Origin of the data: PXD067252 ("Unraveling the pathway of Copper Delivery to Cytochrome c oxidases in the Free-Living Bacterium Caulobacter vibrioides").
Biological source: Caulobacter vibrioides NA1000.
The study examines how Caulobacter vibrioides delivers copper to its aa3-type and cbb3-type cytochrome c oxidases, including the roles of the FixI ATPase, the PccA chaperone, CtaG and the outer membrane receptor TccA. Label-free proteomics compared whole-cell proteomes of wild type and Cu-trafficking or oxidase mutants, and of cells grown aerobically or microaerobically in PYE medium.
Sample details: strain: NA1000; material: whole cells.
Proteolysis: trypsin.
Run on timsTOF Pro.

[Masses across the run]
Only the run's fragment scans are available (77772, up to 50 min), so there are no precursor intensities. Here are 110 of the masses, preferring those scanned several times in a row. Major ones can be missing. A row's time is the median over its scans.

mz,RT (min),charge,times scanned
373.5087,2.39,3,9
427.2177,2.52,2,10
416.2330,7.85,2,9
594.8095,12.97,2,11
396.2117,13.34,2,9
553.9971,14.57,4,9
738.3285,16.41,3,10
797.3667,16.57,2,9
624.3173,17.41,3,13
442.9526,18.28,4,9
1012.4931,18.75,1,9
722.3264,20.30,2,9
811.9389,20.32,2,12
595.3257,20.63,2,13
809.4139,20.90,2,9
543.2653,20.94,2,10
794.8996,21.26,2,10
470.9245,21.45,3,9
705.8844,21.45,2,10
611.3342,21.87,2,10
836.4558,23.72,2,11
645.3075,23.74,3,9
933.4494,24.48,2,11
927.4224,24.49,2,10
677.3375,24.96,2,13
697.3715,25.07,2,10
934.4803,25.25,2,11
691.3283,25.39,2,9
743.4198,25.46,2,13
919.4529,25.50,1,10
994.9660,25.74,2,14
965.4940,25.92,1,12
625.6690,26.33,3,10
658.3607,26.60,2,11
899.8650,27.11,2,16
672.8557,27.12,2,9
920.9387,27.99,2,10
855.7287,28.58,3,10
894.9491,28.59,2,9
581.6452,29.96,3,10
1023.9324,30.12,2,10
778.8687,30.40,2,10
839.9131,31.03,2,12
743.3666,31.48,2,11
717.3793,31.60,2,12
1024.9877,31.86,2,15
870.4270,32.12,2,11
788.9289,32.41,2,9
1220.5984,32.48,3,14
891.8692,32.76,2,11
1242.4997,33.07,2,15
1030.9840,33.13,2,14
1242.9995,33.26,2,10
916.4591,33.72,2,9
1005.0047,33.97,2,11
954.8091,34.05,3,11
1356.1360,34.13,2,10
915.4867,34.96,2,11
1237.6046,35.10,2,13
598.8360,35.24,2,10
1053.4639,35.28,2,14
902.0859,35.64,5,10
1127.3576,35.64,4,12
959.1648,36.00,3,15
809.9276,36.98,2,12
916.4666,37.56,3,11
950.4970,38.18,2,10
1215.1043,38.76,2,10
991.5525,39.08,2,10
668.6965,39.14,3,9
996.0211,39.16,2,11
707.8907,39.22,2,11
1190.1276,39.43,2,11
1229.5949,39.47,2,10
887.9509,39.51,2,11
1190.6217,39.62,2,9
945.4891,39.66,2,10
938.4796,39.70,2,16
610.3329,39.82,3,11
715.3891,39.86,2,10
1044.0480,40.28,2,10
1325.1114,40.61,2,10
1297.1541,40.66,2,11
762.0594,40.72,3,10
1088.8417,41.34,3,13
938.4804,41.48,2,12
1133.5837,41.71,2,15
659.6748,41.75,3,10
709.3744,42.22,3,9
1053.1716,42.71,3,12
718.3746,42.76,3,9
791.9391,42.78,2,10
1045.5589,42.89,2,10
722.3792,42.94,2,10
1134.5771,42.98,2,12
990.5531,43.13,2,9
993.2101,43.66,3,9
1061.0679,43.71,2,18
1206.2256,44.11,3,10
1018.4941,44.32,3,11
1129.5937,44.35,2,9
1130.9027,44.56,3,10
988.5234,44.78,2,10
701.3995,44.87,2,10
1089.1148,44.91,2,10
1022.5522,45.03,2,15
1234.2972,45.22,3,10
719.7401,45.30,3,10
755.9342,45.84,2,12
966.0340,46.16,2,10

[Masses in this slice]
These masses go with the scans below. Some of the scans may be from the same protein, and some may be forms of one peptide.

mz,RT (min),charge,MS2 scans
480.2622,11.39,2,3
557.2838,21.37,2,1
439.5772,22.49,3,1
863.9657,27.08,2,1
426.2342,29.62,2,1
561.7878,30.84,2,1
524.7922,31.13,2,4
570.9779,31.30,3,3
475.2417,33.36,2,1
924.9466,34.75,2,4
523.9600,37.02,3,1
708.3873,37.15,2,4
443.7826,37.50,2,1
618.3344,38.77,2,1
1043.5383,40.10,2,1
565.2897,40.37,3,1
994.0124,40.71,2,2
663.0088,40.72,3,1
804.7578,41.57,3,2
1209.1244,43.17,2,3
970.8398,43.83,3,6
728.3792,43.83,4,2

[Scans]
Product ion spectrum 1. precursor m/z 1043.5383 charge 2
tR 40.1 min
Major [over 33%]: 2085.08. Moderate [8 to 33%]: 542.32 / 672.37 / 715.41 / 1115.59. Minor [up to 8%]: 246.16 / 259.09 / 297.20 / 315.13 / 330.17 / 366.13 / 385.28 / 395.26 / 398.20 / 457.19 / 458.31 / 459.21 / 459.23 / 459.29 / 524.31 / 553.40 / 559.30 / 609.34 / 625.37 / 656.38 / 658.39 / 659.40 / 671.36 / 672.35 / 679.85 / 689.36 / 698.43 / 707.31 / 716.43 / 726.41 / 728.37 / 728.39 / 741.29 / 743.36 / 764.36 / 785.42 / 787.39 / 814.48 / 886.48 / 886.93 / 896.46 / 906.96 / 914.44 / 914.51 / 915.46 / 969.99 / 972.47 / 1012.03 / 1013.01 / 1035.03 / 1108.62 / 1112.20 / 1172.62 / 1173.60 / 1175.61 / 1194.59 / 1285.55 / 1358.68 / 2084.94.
Labelled peaks:
y2: 246.16
y4: 458.31
y6: 658.39
y7: 715.41
y8: 814.48
y11: 1115.59
y12: 1172.62
y13: 1358.68
y13(2+): 679.85
y17(2+): 886.93
b5: 542.32
b6: 671.36
b7: 728.39
b8: 914.44
y15-NH3(2+): 764.36
b4-H2O: 395.26
b5-H2O: 524.31
b8-H2O: 896.46
precursor-NH3(2+): 1035.03
TVEE internal: 459.21
Putative IDs:
1) LVTVEEGWGPM(+15.99)GVGAEIVAR - 0.99
Source protein: Pyruvate dehydrogenase E1 component subunit beta (CCNA_01800, A0A0H3C950)

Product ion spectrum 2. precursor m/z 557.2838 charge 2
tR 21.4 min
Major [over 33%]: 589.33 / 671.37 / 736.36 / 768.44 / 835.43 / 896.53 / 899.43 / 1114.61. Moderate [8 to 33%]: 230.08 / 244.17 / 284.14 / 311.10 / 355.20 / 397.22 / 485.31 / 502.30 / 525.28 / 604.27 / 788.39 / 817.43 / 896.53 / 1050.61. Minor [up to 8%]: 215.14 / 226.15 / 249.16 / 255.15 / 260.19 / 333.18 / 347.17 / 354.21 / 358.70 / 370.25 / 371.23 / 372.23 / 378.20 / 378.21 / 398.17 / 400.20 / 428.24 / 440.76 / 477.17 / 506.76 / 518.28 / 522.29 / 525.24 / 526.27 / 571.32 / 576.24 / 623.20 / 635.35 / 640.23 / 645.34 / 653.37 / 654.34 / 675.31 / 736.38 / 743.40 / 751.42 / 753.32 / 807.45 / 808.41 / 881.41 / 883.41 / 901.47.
Labelled peaks:
y2: 260.19
y5: 502.30
y6: 589.33
y7: 736.36
y8: 899.43
y9(2+): 506.76
b2: 215.14
b3: 378.21
b4: 525.24
y3-H2O: 370.25
y3-NH3: 371.23
y6-H2O: 571.32
y8-CH4SO: 835.43
y8-H2O: 881.41
precursor-CH4SO(2+): 525.28
Putative IDs:
1) TLYM(+15.99)SGGQIK - 0.99
Source protein: Pyruvate dehydrogenase E1 component subunit beta (CCNA_01800, A0A0H3C950)
Likely also present: AM(+15.99)KPWIQPK, 2+, precursor 557.81. Ions: y2 244.17, b3 347.17, y3 372.23, y4 485.31, y6 768.44, y7 896.53

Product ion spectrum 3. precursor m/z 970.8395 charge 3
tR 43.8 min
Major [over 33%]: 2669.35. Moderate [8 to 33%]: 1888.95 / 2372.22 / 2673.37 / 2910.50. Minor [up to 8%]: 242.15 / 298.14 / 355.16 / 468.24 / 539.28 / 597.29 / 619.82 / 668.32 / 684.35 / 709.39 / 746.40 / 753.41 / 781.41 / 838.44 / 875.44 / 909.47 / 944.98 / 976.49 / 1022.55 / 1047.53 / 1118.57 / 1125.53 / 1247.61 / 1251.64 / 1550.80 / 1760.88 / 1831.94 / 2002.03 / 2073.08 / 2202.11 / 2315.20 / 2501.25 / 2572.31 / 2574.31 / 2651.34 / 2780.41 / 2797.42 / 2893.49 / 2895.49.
Labelled peaks:
y6: 746.40
y7: 875.44
y8: 976.49
y9: 1047.53
y10: 1118.57
y11: 1247.61
y16: 1760.88
y17: 1831.94
y18: 1888.95
y18(2+): 944.98
y19: 2002.03
y20: 2073.08
y21: 2202.11
y22: 2315.20
y23: 2372.22
y24: 2501.25
y25: 2572.31
y26: 2669.35
y27: 2797.42
b2: 242.15
b5: 539.28
b7: 709.39
b8: 838.44
b9: 909.47
b10: 1022.55
b13: 1251.64
b16: 1550.80
y26-H2O: 2651.34
y27-NH3: 2780.41
precursor: 2910.50
PAE internal: 298.14
PAEG internal: 355.16
PAEGL internal: 468.24
PAEGLE internal: 597.29
Putative IDs:
1) IQPAEGLEAIGATDLAIEAATENEEVKK - 0.99
Source protein: 3-hydroxybutyryl-CoA dehydrogenase (CCNA_00752, A0A0H3C7Q1)

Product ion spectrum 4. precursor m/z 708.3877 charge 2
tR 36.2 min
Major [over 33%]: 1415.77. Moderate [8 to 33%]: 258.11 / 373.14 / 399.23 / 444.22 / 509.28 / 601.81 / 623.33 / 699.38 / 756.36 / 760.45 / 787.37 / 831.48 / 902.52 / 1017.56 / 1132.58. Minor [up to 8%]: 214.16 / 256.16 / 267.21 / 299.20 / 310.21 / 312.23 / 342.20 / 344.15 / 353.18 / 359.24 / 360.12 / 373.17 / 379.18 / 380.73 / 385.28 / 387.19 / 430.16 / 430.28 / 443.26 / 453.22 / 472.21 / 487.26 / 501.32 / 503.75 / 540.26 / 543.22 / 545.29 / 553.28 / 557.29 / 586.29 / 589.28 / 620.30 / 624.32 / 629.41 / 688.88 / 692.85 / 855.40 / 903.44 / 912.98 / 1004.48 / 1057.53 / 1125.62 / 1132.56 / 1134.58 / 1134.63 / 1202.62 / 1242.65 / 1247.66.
Labelled peaks:
y3: 359.24
y4: 430.28
y5: 501.32
y6: 629.41
y7: 760.45
y7(2+): 380.73
y8: 831.48
y9: 902.52
y10: 1017.56
y10(2+): 509.28
y11: 1132.58
y12(2+): 623.33
b4: 399.23
b8: 787.37
b11: 1057.53
y9-NH3(2+): 443.26
precursor-H2O(2+): 699.38
precursor: 1415.77
AAL internal: 256.16
DAA internal: 258.11
IID internal: 342.20
IDD internal: 344.15
DDAA internal: 373.14
Putative IDs:
1) GIIDDAAMKAALAR - 0.99
Source protein: 3-hydroxybutyryl-CoA dehydrogenase (CCNA_00752, A0A0H3C7Q1)
Likely also present: LVVVTFHSLEDR, 2+, precursor 707.89. Ions: b3 312.23, y6 756.36, y8 1004.48, b10 1125.62, y10 1202.62

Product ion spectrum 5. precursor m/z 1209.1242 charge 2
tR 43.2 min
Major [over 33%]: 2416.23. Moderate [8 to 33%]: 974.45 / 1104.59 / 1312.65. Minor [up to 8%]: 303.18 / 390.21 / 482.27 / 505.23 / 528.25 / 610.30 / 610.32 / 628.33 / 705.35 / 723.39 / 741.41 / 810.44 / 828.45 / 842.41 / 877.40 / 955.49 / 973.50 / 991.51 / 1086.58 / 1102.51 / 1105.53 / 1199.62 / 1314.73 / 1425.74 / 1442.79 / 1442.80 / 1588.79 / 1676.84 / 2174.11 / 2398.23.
Labelled peaks: none made
Putative IDs: none found
Several fragments fit a peptide of similar m/z: IEQGTVLSYLPIQPGDTVDSQR, 2+, precursor 1208.62. Ions: y2 303.18, y3 390.21, y4 505.23, b6 628.33, y6 705.35, b7 741.41, b8 828.45, y8 877.40, y9 974.45, b9 991.51, y10 1102.51, b10 1104.59, y12 1312.65, b12 1314.73, y13 1425.74, b13 1442.79, y14 1588.79, y20 2174.11

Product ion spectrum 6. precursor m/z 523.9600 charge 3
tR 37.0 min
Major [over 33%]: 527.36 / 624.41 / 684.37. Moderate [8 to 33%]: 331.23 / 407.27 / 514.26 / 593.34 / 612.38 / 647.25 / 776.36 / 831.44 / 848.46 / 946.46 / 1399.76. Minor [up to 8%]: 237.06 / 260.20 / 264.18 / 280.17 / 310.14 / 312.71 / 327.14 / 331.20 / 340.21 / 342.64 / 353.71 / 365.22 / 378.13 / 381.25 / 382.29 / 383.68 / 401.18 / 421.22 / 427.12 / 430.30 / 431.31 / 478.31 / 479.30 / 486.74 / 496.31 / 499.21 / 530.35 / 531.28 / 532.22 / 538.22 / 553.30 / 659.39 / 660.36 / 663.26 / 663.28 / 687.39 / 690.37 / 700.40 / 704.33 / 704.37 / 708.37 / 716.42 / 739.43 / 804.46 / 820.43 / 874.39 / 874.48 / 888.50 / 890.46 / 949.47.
Labelled peaks:
y3: 331.23
y4: 430.30
y5: 527.36
y5(2+): 264.18
y6: 624.41
y6(2+): 312.71
y7: 739.43
y12: 1399.76
b6: 684.37
b7: 831.44
b8: 946.46
DPP internal: 310.14
DFD internal: 378.13
PVLA internal: 381.25
RED internal: 401.18
IRED internal: 514.26
Putative IDs:
1) GLIREDFDPPVLAK - 0.99
Source protein: Indole-3-glycerol phosphate synthase (trpC, B8GWP9)

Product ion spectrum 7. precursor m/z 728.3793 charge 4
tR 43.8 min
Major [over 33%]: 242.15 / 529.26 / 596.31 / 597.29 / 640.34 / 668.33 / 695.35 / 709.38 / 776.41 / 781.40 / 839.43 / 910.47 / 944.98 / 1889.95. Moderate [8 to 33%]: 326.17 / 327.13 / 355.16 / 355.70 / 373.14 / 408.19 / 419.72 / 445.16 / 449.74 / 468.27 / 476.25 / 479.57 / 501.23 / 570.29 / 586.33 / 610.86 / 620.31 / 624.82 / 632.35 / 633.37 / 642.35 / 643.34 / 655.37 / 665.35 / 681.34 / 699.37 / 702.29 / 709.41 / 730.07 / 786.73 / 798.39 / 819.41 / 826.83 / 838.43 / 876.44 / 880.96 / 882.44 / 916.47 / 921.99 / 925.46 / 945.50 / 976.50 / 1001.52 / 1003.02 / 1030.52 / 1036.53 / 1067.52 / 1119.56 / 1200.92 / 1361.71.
Same neutral mass as scan 3, at another charge and at about the same time. The peaks in common include scan 3's b2, b7, b8, y8 and y18(2+).
Labelled peaks:
y5: 632.35
y8: 976.50
y8(3+): 326.17
y16(2+): 880.96
y17(2+): 916.47
y18(2+): 944.98
y19(2+): 1001.52
b2: 242.15
b6: 596.31
b7: 709.38
b8: 838.43
y9-NH3: 1030.52
PAEG internal: 355.16
PAEGLE internal: 597.29
Putative IDs:
1) IQPAEGLEAIGATDLAIEAATENEEVKK - 0.90
Source protein: 3-hydroxybutyryl-CoA dehydrogenase (CCNA_00752, A0A0H3C7Q1)

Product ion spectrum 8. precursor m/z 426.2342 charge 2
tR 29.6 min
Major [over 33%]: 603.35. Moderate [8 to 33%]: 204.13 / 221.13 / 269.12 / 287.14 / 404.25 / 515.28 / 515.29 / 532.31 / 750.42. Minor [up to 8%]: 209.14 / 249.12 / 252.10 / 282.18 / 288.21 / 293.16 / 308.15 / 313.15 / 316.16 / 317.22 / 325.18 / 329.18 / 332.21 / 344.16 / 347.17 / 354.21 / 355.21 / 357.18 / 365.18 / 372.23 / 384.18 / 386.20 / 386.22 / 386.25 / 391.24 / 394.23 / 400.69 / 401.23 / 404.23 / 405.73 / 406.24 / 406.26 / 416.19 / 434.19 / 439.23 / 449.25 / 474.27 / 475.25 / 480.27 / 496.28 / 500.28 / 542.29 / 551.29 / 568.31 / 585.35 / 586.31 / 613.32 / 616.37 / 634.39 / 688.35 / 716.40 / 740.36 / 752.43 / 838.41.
Labelled peaks:
y2: 204.13
y3: 317.22
y4: 404.25
y5: 532.31
y6: 603.35
y7: 750.42
b2: 249.12
y4-H2O: 386.25
y5-NH3: 515.28
y6-NH3: 586.31
a2: 221.13
AQS-H2O internal: 269.12
AQS internal: 287.14
QSL internal: 329.18
FAQ internal: 347.17
QSLG internal: 386.20
Putative IDs:
1) TFAQSLGK - 0.99
Source protein: 3-hydroxybutyryl-CoA dehydrogenase (CCNA_00752, A0A0H3C7Q1)

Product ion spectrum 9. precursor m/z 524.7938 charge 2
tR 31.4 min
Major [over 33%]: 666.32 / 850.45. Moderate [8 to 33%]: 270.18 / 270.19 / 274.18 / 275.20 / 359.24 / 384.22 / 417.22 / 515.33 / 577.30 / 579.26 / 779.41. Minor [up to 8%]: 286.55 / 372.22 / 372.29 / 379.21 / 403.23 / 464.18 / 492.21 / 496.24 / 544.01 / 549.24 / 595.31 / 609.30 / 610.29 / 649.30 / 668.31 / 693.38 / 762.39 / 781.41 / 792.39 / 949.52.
Labelled peaks:
y2: 274.18
y5: 609.30
y6: 666.32
y7: 779.41
y8: 850.45
y9: 949.52
b3: 270.18
y6-NH3: 649.30
y7-NH3: 762.39
Putative IDs:
1) VVALGGYDVR - 0.99
Source protein: 3-hydroxybutyryl-CoA dehydrogenase (CCNA_00752, A0A0H3C7Q1)

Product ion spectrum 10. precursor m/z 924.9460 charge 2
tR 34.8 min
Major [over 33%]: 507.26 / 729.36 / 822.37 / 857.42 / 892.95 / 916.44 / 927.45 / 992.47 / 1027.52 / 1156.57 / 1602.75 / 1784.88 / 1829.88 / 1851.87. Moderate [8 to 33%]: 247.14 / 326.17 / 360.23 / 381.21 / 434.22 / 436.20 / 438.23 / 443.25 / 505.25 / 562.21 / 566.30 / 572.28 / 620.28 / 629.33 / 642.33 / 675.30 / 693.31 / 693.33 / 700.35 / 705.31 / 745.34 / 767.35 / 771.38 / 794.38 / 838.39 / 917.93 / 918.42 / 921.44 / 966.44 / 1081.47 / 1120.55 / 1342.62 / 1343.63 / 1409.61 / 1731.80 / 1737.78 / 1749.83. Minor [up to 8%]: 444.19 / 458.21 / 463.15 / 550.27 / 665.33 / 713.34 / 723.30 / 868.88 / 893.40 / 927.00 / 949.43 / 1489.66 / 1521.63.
Labelled peaks:
y3: 381.21
y4: 438.23
y6: 729.36
y7: 857.42
y9: 1027.52
y10: 1156.57
y12: 1342.62
y13: 1489.66
y13(2+): 745.34
y14: 1602.75
y15: 1749.83
b2: 247.14
b3: 360.23
b4: 507.26
b6: 693.33
b7: 822.37
b8: 921.44
b9: 992.47
b10: 1120.55
y13-CH4SO(2+): 713.34
y15-H2O: 1731.80
b6-CH4SO: 629.33
a6: 665.33
a7: 794.38
precursor-CH4SO(2+): 892.95
precursor-NH3(2+): 916.44
M(+15.99)GEE internal: 463.15
y12 iso1: 1343.63
Putative IDs:
1) VFLM(+15.99)GEEVAQYQGAYK - 0.99
Source protein: Pyruvate dehydrogenase E1 component subunit beta (CCNA_01800, A0A0H3C950)

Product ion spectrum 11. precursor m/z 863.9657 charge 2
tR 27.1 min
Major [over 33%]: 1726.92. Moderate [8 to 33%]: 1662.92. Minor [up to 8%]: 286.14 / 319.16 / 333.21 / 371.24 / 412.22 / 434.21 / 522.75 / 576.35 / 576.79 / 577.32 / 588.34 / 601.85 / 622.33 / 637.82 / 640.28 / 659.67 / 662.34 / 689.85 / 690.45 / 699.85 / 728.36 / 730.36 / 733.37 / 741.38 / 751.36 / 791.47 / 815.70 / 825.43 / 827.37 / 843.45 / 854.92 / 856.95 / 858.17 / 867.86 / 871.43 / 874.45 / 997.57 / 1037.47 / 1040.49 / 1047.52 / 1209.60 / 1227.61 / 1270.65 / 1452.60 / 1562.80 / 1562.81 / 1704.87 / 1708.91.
Labelled peaks:
y3: 333.21
y9: 997.57
b3: 371.24
b6: 730.36
b7(2+): 434.21
b10(2+): 576.79
b13(2+): 741.38
b14-H2O: 1562.80
precursor: 1726.92
Putative IDs:
1) TIRPM(+15.99)DHATILESVK - 0.90
Source protein: Pyruvate dehydrogenase E1 component subunit beta (CCNA_01800, A0A0H3C950)

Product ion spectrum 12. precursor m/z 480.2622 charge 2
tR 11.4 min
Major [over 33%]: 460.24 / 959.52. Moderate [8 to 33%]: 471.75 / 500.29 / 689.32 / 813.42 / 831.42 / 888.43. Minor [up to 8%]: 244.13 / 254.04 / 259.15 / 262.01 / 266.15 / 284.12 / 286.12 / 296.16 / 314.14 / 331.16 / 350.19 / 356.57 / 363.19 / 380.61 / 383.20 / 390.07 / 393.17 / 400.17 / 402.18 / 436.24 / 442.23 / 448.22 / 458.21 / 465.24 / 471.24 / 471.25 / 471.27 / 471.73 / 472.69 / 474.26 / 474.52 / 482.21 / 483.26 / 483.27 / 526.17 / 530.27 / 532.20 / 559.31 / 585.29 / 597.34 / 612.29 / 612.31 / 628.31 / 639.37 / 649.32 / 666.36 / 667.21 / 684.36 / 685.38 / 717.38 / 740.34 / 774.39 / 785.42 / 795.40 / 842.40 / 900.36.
Labelled peaks:
y3: 363.19
y4: 460.24
y5: 559.31
y7: 717.38
y8: 774.39
y9: 831.42
b6: 500.29
b7: 597.34
b8: 684.36
b9: 813.42
y4-H2O: 442.23
b5-H2O: 383.20
b6-NH3: 483.26
b8-H2O: 666.36
b9-H2O: 795.40
a9: 785.42
precursor-H2O(2+): 471.25
precursor-NH3(2+): 471.75
precursor: 959.52
PSE internal: 314.14
Putative IDs:
1) KGGASVPSEK - 0.99
Source protein: General stress protein GsiB (CCNA_01236, A0A0H3C7G4)

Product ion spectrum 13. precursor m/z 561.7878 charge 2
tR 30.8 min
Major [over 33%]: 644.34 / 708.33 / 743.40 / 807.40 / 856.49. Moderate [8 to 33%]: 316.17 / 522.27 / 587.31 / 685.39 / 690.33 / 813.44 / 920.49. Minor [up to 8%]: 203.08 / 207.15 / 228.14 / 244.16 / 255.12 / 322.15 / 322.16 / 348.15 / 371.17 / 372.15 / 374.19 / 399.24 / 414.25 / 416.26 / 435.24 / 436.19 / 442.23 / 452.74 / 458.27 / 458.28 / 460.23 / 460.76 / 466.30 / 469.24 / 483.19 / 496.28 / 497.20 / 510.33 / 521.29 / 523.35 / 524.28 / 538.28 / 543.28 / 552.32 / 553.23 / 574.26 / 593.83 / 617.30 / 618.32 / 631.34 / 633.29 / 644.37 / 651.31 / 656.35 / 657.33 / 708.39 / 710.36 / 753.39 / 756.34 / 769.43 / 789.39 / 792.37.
Labelled peaks:
y2: 322.16
y3: 435.24
y4: 522.27
y5: 651.31
y6: 708.33
y7: 807.40
y8: 920.49
b3: 316.17
y5-CH4SO: 587.31
y5-H2O: 633.29
y6-CH4SO: 644.34
y6-H2O: 690.33
y7-CH4SO: 743.40
y7-H2O: 789.39
y8-CH4SO: 856.49
Putative IDs:
1) AMLVGESLM(+15.99)R - 0.99
Source protein: Indole-3-glycerol phosphate synthase (trpC, B8GWP9)

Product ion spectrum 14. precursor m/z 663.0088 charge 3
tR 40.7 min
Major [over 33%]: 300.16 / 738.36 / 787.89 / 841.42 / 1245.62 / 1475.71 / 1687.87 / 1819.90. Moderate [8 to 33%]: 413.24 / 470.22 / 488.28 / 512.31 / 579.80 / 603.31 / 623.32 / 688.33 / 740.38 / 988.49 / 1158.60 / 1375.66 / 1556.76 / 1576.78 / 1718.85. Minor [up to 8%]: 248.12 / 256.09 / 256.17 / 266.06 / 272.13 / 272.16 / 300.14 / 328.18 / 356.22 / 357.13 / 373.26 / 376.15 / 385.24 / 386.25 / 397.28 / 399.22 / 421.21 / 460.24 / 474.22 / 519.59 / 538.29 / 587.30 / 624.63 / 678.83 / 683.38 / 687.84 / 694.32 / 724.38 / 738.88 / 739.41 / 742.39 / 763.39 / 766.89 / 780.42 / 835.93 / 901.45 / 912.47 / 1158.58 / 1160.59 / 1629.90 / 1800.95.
Labelled peaks:
y3: 373.26
y4: 488.28
y5: 603.31
y6: 740.38
y7: 841.42
y7(2+): 421.21
y8: 988.49
y10: 1158.60
y10(2+): 579.80
y11: 1245.62
y11(2+): 623.32
y12(2+): 687.84
y13: 1475.71
y13(2+): 738.36
y14(2+): 787.89
y15: 1687.87
y16: 1800.95
b3: 300.16
b4: 413.24
b5: 512.31
b7: 742.39
y12-H2O(2+): 678.83
y14-H2O: 1556.76
y15-NH3(2+): 835.93
b7-H2O: 724.38
a3: 272.16
a4: 385.24
ALLV internal: 397.28
y12(2+) iso1: 688.33
Putative IDs:
1) DALLVTESGIFTHDDVVR - 0.99
Source protein: Indole-3-glycerol phosphate synthase (trpC, B8GWP9)

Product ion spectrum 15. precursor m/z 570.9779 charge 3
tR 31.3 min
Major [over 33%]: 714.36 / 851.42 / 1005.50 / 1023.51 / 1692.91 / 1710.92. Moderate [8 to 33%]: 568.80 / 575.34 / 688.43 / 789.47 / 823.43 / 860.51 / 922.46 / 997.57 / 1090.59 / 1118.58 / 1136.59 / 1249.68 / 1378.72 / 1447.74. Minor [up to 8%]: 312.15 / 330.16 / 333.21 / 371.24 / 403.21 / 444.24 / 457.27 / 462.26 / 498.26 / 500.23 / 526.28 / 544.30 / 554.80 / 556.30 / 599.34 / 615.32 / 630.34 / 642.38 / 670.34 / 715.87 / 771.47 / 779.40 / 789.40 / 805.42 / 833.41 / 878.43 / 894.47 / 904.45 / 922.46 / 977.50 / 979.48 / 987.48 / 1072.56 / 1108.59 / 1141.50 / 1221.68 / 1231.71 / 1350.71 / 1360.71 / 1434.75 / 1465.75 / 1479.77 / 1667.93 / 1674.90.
Against scan 11, the neutral mass is about 16.00 Da lighter. Recurring here: that scan's b3, y3 and y9. Shifted by that mass, divided by the ion's charge: scan 11's b6 to 714.36, b10(2+) to 568.80.
Labelled peaks:
y3: 333.21
y4: 462.26
y5: 575.34
y6: 688.43
y7: 789.47
y8: 860.51
y9: 997.57
b3: 371.24
b5: 599.34
b6: 714.36
b7: 851.42
b8: 922.46
b9: 1023.51
b10: 1136.59
b10(2+): 568.80
b11: 1249.68
b12: 1378.72
b13: 1465.75
y4-H2O: 444.24
y7-H2O: 771.47
y13-NH3: 1479.77
b7-H2O: 833.41
b8-H2O: 904.45
b9-H2O: 1005.50
b10-H2O: 1118.58
b12-H2O: 1360.71
b13-H2O: 1447.74
a7: 823.43
a8: 894.47
a10: 1108.59
a11: 1221.68
a12: 1350.71
precursor: 1710.92
LES internal: 330.16
RPMD internal: 500.23
Putative IDs:
1) TIRPMDHATILESVK - 0.99
Source protein: Pyruvate dehydrogenase E1 component subunit beta (CCNA_01800, A0A0H3C950)

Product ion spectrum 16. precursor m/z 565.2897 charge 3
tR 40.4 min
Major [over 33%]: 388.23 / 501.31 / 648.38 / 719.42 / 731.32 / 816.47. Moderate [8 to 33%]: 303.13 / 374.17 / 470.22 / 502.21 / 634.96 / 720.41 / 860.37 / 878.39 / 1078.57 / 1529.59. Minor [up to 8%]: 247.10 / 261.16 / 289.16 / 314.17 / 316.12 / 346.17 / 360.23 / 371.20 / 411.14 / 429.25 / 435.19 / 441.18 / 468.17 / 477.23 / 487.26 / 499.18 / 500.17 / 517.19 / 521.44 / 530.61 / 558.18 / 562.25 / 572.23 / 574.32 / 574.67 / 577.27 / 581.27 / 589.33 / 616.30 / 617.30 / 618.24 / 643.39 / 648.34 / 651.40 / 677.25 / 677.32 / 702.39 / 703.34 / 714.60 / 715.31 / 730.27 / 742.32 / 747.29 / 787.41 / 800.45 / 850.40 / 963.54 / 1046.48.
Labelled peaks:
y2: 289.16
y3: 388.23
y4: 501.31
y5: 648.38
y6: 719.42
y7: 816.47
y8: 963.54
y9: 1078.57
b5: 487.26
b6: 616.30
b7: 731.32
b8: 878.39
b10: 1046.48
y3-NH3: 371.20
y6-NH3: 702.39
b5-NH3: 470.22
b8-H2O: 860.37
a8: 850.40
FI internal: 261.16
AED internal: 316.12
TSNA internal: 374.17
PAFI internal: 429.25
Putative IDs:
1) ITSNAEDFPAFIVNR - 0.99
Source protein: 3-hydroxybutyryl-CoA dehydrogenase (CCNA_00752, A0A0H3C7Q1)

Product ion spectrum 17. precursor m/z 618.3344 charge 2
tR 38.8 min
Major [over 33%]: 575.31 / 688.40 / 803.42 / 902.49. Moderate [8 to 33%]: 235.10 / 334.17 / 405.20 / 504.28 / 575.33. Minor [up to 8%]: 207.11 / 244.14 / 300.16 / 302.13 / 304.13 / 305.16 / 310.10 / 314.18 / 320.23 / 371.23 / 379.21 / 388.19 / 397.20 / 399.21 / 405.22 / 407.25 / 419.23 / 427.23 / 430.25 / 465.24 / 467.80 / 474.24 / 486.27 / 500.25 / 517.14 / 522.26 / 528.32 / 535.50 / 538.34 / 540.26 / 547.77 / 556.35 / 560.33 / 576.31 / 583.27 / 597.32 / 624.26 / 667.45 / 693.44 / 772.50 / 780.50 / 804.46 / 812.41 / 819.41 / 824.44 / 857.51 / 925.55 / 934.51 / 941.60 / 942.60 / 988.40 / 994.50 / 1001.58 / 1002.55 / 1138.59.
Labelled peaks:
y3: 405.20
y4: 504.28
y5: 575.31
y6: 688.40
y7: 803.42
y8: 902.49
b2: 235.10
b3: 334.17
y3-NH3: 388.19
DLA internal: 300.16
Putative IDs:
1) SFVVDLAVTER - 0.99
Source protein: Indole-3-glycerol phosphate synthase (trpC, B8GWP9)

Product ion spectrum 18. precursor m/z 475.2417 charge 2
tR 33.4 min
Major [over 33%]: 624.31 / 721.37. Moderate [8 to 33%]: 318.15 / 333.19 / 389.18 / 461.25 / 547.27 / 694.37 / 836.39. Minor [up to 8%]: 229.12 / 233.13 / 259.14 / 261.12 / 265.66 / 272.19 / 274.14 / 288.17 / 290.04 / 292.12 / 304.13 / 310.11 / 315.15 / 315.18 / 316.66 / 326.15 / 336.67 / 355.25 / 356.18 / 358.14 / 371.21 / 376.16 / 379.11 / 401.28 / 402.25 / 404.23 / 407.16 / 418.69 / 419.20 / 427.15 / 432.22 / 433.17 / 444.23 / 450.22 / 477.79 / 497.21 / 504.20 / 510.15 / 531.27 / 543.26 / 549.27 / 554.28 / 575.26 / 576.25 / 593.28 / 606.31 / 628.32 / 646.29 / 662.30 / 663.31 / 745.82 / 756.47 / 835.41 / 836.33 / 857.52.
Labelled peaks:
y5: 624.31
y6: 721.37
y7: 836.39
y7(2+): 418.69
b2: 229.12
y4-H2O: 549.27
Putative IDs:
1) LDPGQTYR - 0.70
Source protein: Aldose 1-epimerase (CCNA_01485, A0A0H3C7G5), if the peptide is right

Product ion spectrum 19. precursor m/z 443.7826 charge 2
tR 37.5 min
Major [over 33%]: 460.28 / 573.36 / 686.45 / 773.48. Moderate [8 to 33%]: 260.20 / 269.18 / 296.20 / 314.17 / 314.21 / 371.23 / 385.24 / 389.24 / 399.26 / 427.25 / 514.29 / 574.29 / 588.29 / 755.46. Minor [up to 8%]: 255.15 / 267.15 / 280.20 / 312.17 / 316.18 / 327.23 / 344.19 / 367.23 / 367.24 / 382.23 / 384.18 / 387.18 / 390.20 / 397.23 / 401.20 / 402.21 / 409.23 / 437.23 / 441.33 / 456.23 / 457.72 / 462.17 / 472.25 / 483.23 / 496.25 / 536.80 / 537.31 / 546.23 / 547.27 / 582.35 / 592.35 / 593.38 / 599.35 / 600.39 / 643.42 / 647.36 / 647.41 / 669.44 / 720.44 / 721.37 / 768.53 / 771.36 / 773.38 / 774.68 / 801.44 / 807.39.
Labelled peaks:
y2: 260.20
y3: 389.24
y4: 460.28
y5: 573.36
y6: 686.45
y7: 773.48
b3: 314.21
y3-H2O: 371.23
y7-H2O: 755.46
b3-H2O: 296.20
IAE internal: 314.17
SLIA internal: 385.24
LIAE internal: 427.25
Putative IDs:
1) LSLIAEIK - 0.99
Source protein: Indole-3-glycerol phosphate synthase (trpC, B8GWP9)

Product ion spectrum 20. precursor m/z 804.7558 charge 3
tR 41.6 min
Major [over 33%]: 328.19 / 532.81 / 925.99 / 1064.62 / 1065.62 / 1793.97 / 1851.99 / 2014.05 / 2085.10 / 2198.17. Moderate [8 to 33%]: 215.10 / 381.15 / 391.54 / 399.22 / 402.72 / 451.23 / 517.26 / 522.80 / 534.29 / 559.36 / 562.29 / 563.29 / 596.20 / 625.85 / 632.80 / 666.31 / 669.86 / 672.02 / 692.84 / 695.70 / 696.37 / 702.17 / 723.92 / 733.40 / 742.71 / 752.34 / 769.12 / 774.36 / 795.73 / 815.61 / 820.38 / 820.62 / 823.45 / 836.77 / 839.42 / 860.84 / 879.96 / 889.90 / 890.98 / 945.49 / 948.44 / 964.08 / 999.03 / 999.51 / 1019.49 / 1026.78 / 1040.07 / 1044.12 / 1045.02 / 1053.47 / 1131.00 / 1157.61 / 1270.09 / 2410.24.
Labelled peaks:
y5: 559.36
y10: 1064.62
y10(2+): 532.81
y11(2+): 625.85
y16: 1793.97
y17(2+): 925.99
y18: 2014.05
y19: 2085.10
y19(3+): 695.70
y20: 2198.17
b2: 215.10
b3: 328.19
b4: 399.22
b5: 562.29
b8: 820.38
b9: 948.44
y13-H2O(2+): 723.92
y18-NH3(2+): 999.03
y10 iso1: 1065.62
Putative IDs:
1) VDLAYGSNQLTWPGTHLVSVVR - 0.90
Source protein: Uncharacterized protein (CCNA_00263, A0A0H3C6D7)

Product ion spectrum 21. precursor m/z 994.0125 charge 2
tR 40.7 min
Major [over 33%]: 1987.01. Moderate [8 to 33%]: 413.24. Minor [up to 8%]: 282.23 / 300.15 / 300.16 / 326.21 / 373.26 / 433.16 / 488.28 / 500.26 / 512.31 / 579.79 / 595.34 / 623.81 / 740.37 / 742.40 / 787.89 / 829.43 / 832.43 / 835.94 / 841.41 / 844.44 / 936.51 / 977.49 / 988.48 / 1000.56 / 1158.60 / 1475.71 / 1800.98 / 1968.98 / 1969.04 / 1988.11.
The same neutral mass as scan 14, at another charge and at about the same time. Shared peaks include that scan's y6, y7, y8, y10, y10(2+), y13, y14(2+) and y16.
Labelled peaks:
y3: 373.26
y4: 488.28
y6: 740.37
y7: 841.41
y8: 988.48
y10: 1158.60
y10(2+): 579.79
y13: 1475.71
y14(2+): 787.89
y15(2+): 844.44
y16: 1800.98
y17(2+): 936.51
b3: 300.16
b4: 413.24
b5: 512.31
b7: 742.40
b8: 829.43
y15-NH3(2+): 835.94
b6-H2O: 595.34
precursor: 1987.01
Putative IDs:
1) DALLVTESGIFTHDDVVR - 0.99
Source protein: Indole-3-glycerol phosphate synthase (trpC, B8GWP9)

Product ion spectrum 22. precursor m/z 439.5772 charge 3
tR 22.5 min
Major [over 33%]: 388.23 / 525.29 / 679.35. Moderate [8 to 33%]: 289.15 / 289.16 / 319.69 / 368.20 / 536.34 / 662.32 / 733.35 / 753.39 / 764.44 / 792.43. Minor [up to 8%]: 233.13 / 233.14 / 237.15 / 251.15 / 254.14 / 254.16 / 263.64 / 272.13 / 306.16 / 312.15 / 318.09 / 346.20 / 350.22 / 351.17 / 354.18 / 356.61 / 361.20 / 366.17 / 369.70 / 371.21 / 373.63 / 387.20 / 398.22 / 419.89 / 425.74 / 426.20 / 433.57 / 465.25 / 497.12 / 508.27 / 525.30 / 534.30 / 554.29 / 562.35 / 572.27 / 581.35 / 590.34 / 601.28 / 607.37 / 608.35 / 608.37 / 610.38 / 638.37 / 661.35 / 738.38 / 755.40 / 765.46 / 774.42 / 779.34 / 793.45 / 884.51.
Labelled peaks:
y3: 289.16
y4: 388.23
y5: 525.29
y6: 638.37
y6(2+): 319.69
y7: 753.39
b2: 254.16
b3: 368.20
b4: 465.25
b4(2+): 233.13
b6: 679.35
b7: 792.43
y3-NH3: 272.13
y4-NH3: 371.21
y5-NH3: 508.27
b3-NH3: 351.17
b6-H2O: 661.35
b6-NH3: 662.32
b7-H2O: 774.42
a7: 764.44
precursor-H2O(3+): 433.57
LH internal: 251.15
PVD internal: 312.15
DLH internal: 366.17
NPVD internal: 426.20
Putative IDs:
1) RPNPVDLHVGGR - 0.99
Source protein: HipB-related transcriptional regulatory protein (CCNA_03267, A0A0H3CB76)

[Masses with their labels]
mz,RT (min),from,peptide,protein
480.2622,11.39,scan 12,KGGASVPSEK,General stress protein GsiB (A0A0H3C7G4)
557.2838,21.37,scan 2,TLYM(+15.99)SGGQIK,Pyruvate dehydrogenase E1 component subunit beta (A0A0H3C950)
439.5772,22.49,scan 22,RPNPVDLHVGGR,HipB-related transcriptional regulatory protein (A0A0H3CB76)
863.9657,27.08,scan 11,TIRPM(+15.99)DHATILESVK,Pyruvate dehydrogenase E1 component subunit beta (A0A0H3C950)
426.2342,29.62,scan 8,TFAQSLGK,3-hydroxybutyryl-CoA dehydrogenase (A0A0H3C7Q1)
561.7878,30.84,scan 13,AMLVGESLM(+15.99)R,trpC
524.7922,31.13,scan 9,VVALGGYDVR,3-hydroxybutyryl-CoA dehydrogenase (A0A0H3C7Q1)
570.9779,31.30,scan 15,TIRPMDHATILESVK,Pyruvate dehydrogenase E1 component subunit beta (A0A0H3C950)
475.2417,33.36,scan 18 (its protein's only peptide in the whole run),LDPGQTYR (uncertain),"Aldose 1-epimerase (A0A0H3C7G5), if the peptide is right (rests on one peptide)"
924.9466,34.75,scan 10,VFLM(+15.99)GEEVAQYQGAYK,Pyruvate dehydrogenase E1 component subunit beta (A0A0H3C950)
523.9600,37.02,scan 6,GLIREDFDPPVLAK,trpC
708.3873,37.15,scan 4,GIIDDAAMKAALAR,3-hydroxybutyryl-CoA dehydrogenase (A0A0H3C7Q1)
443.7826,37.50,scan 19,LSLIAEIK,trpC
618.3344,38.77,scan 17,SFVVDLAVTER,trpC
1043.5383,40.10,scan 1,LVTVEEGWGPM(+15.99)GVGAEIVAR,Pyruvate dehydrogenase E1 component subunit beta (A0A0H3C950)
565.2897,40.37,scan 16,ITSNAEDFPAFIVNR,3-hydroxybutyryl-CoA dehydrogenase (A0A0H3C7Q1)
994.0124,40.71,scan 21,DALLVTESGIFTHDDVVR,trpC
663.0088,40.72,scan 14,DALLVTESGIFTHDDVVR,trpC
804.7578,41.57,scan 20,VDLAYGSNQLTWPGTHLVSVVR,Uncharacterized protein (A0A0H3C6D7)
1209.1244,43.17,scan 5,unlabelled,-
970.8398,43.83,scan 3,IQPAEGLEAIGATDLAIEAATENEEVKK,3-hydroxybutyryl-CoA dehydrogenase (A0A0H3C7Q1)
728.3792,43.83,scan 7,IQPAEGLEAIGATDLAIEAATENEEVKK,3-hydroxybutyryl-CoA dehydrogenase (A0A0H3C7Q1)

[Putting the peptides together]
- Scans 1, 2, 10, 11 and 15: 4 peptides of Pyruvate dehydrogenase E1 component subunit beta (CCNA_01800, A0A0H3C950). These scans cover residues 148-163, 225-234, 362-376 and 381-400 of its 450 residues.
- Scans 3, 4, 7, 8, 9 and 16: 5 peptides of 3-hydroxybutyryl-CoA dehydrogenase (CCNA_00752, A0A0H3C7Q1). These scans cover residues 22-31, 58-99 and 170-192 of its 292 residues.
- Scans 6, 13, 14, 17, 19 and 21: 5 peptides of Indole-3-glycerol phosphate synthase (trpC, B8GWP9). These scans cover residues 54-61, 68-81, 197-207, 215-232 and 240-249 of its 262 residues.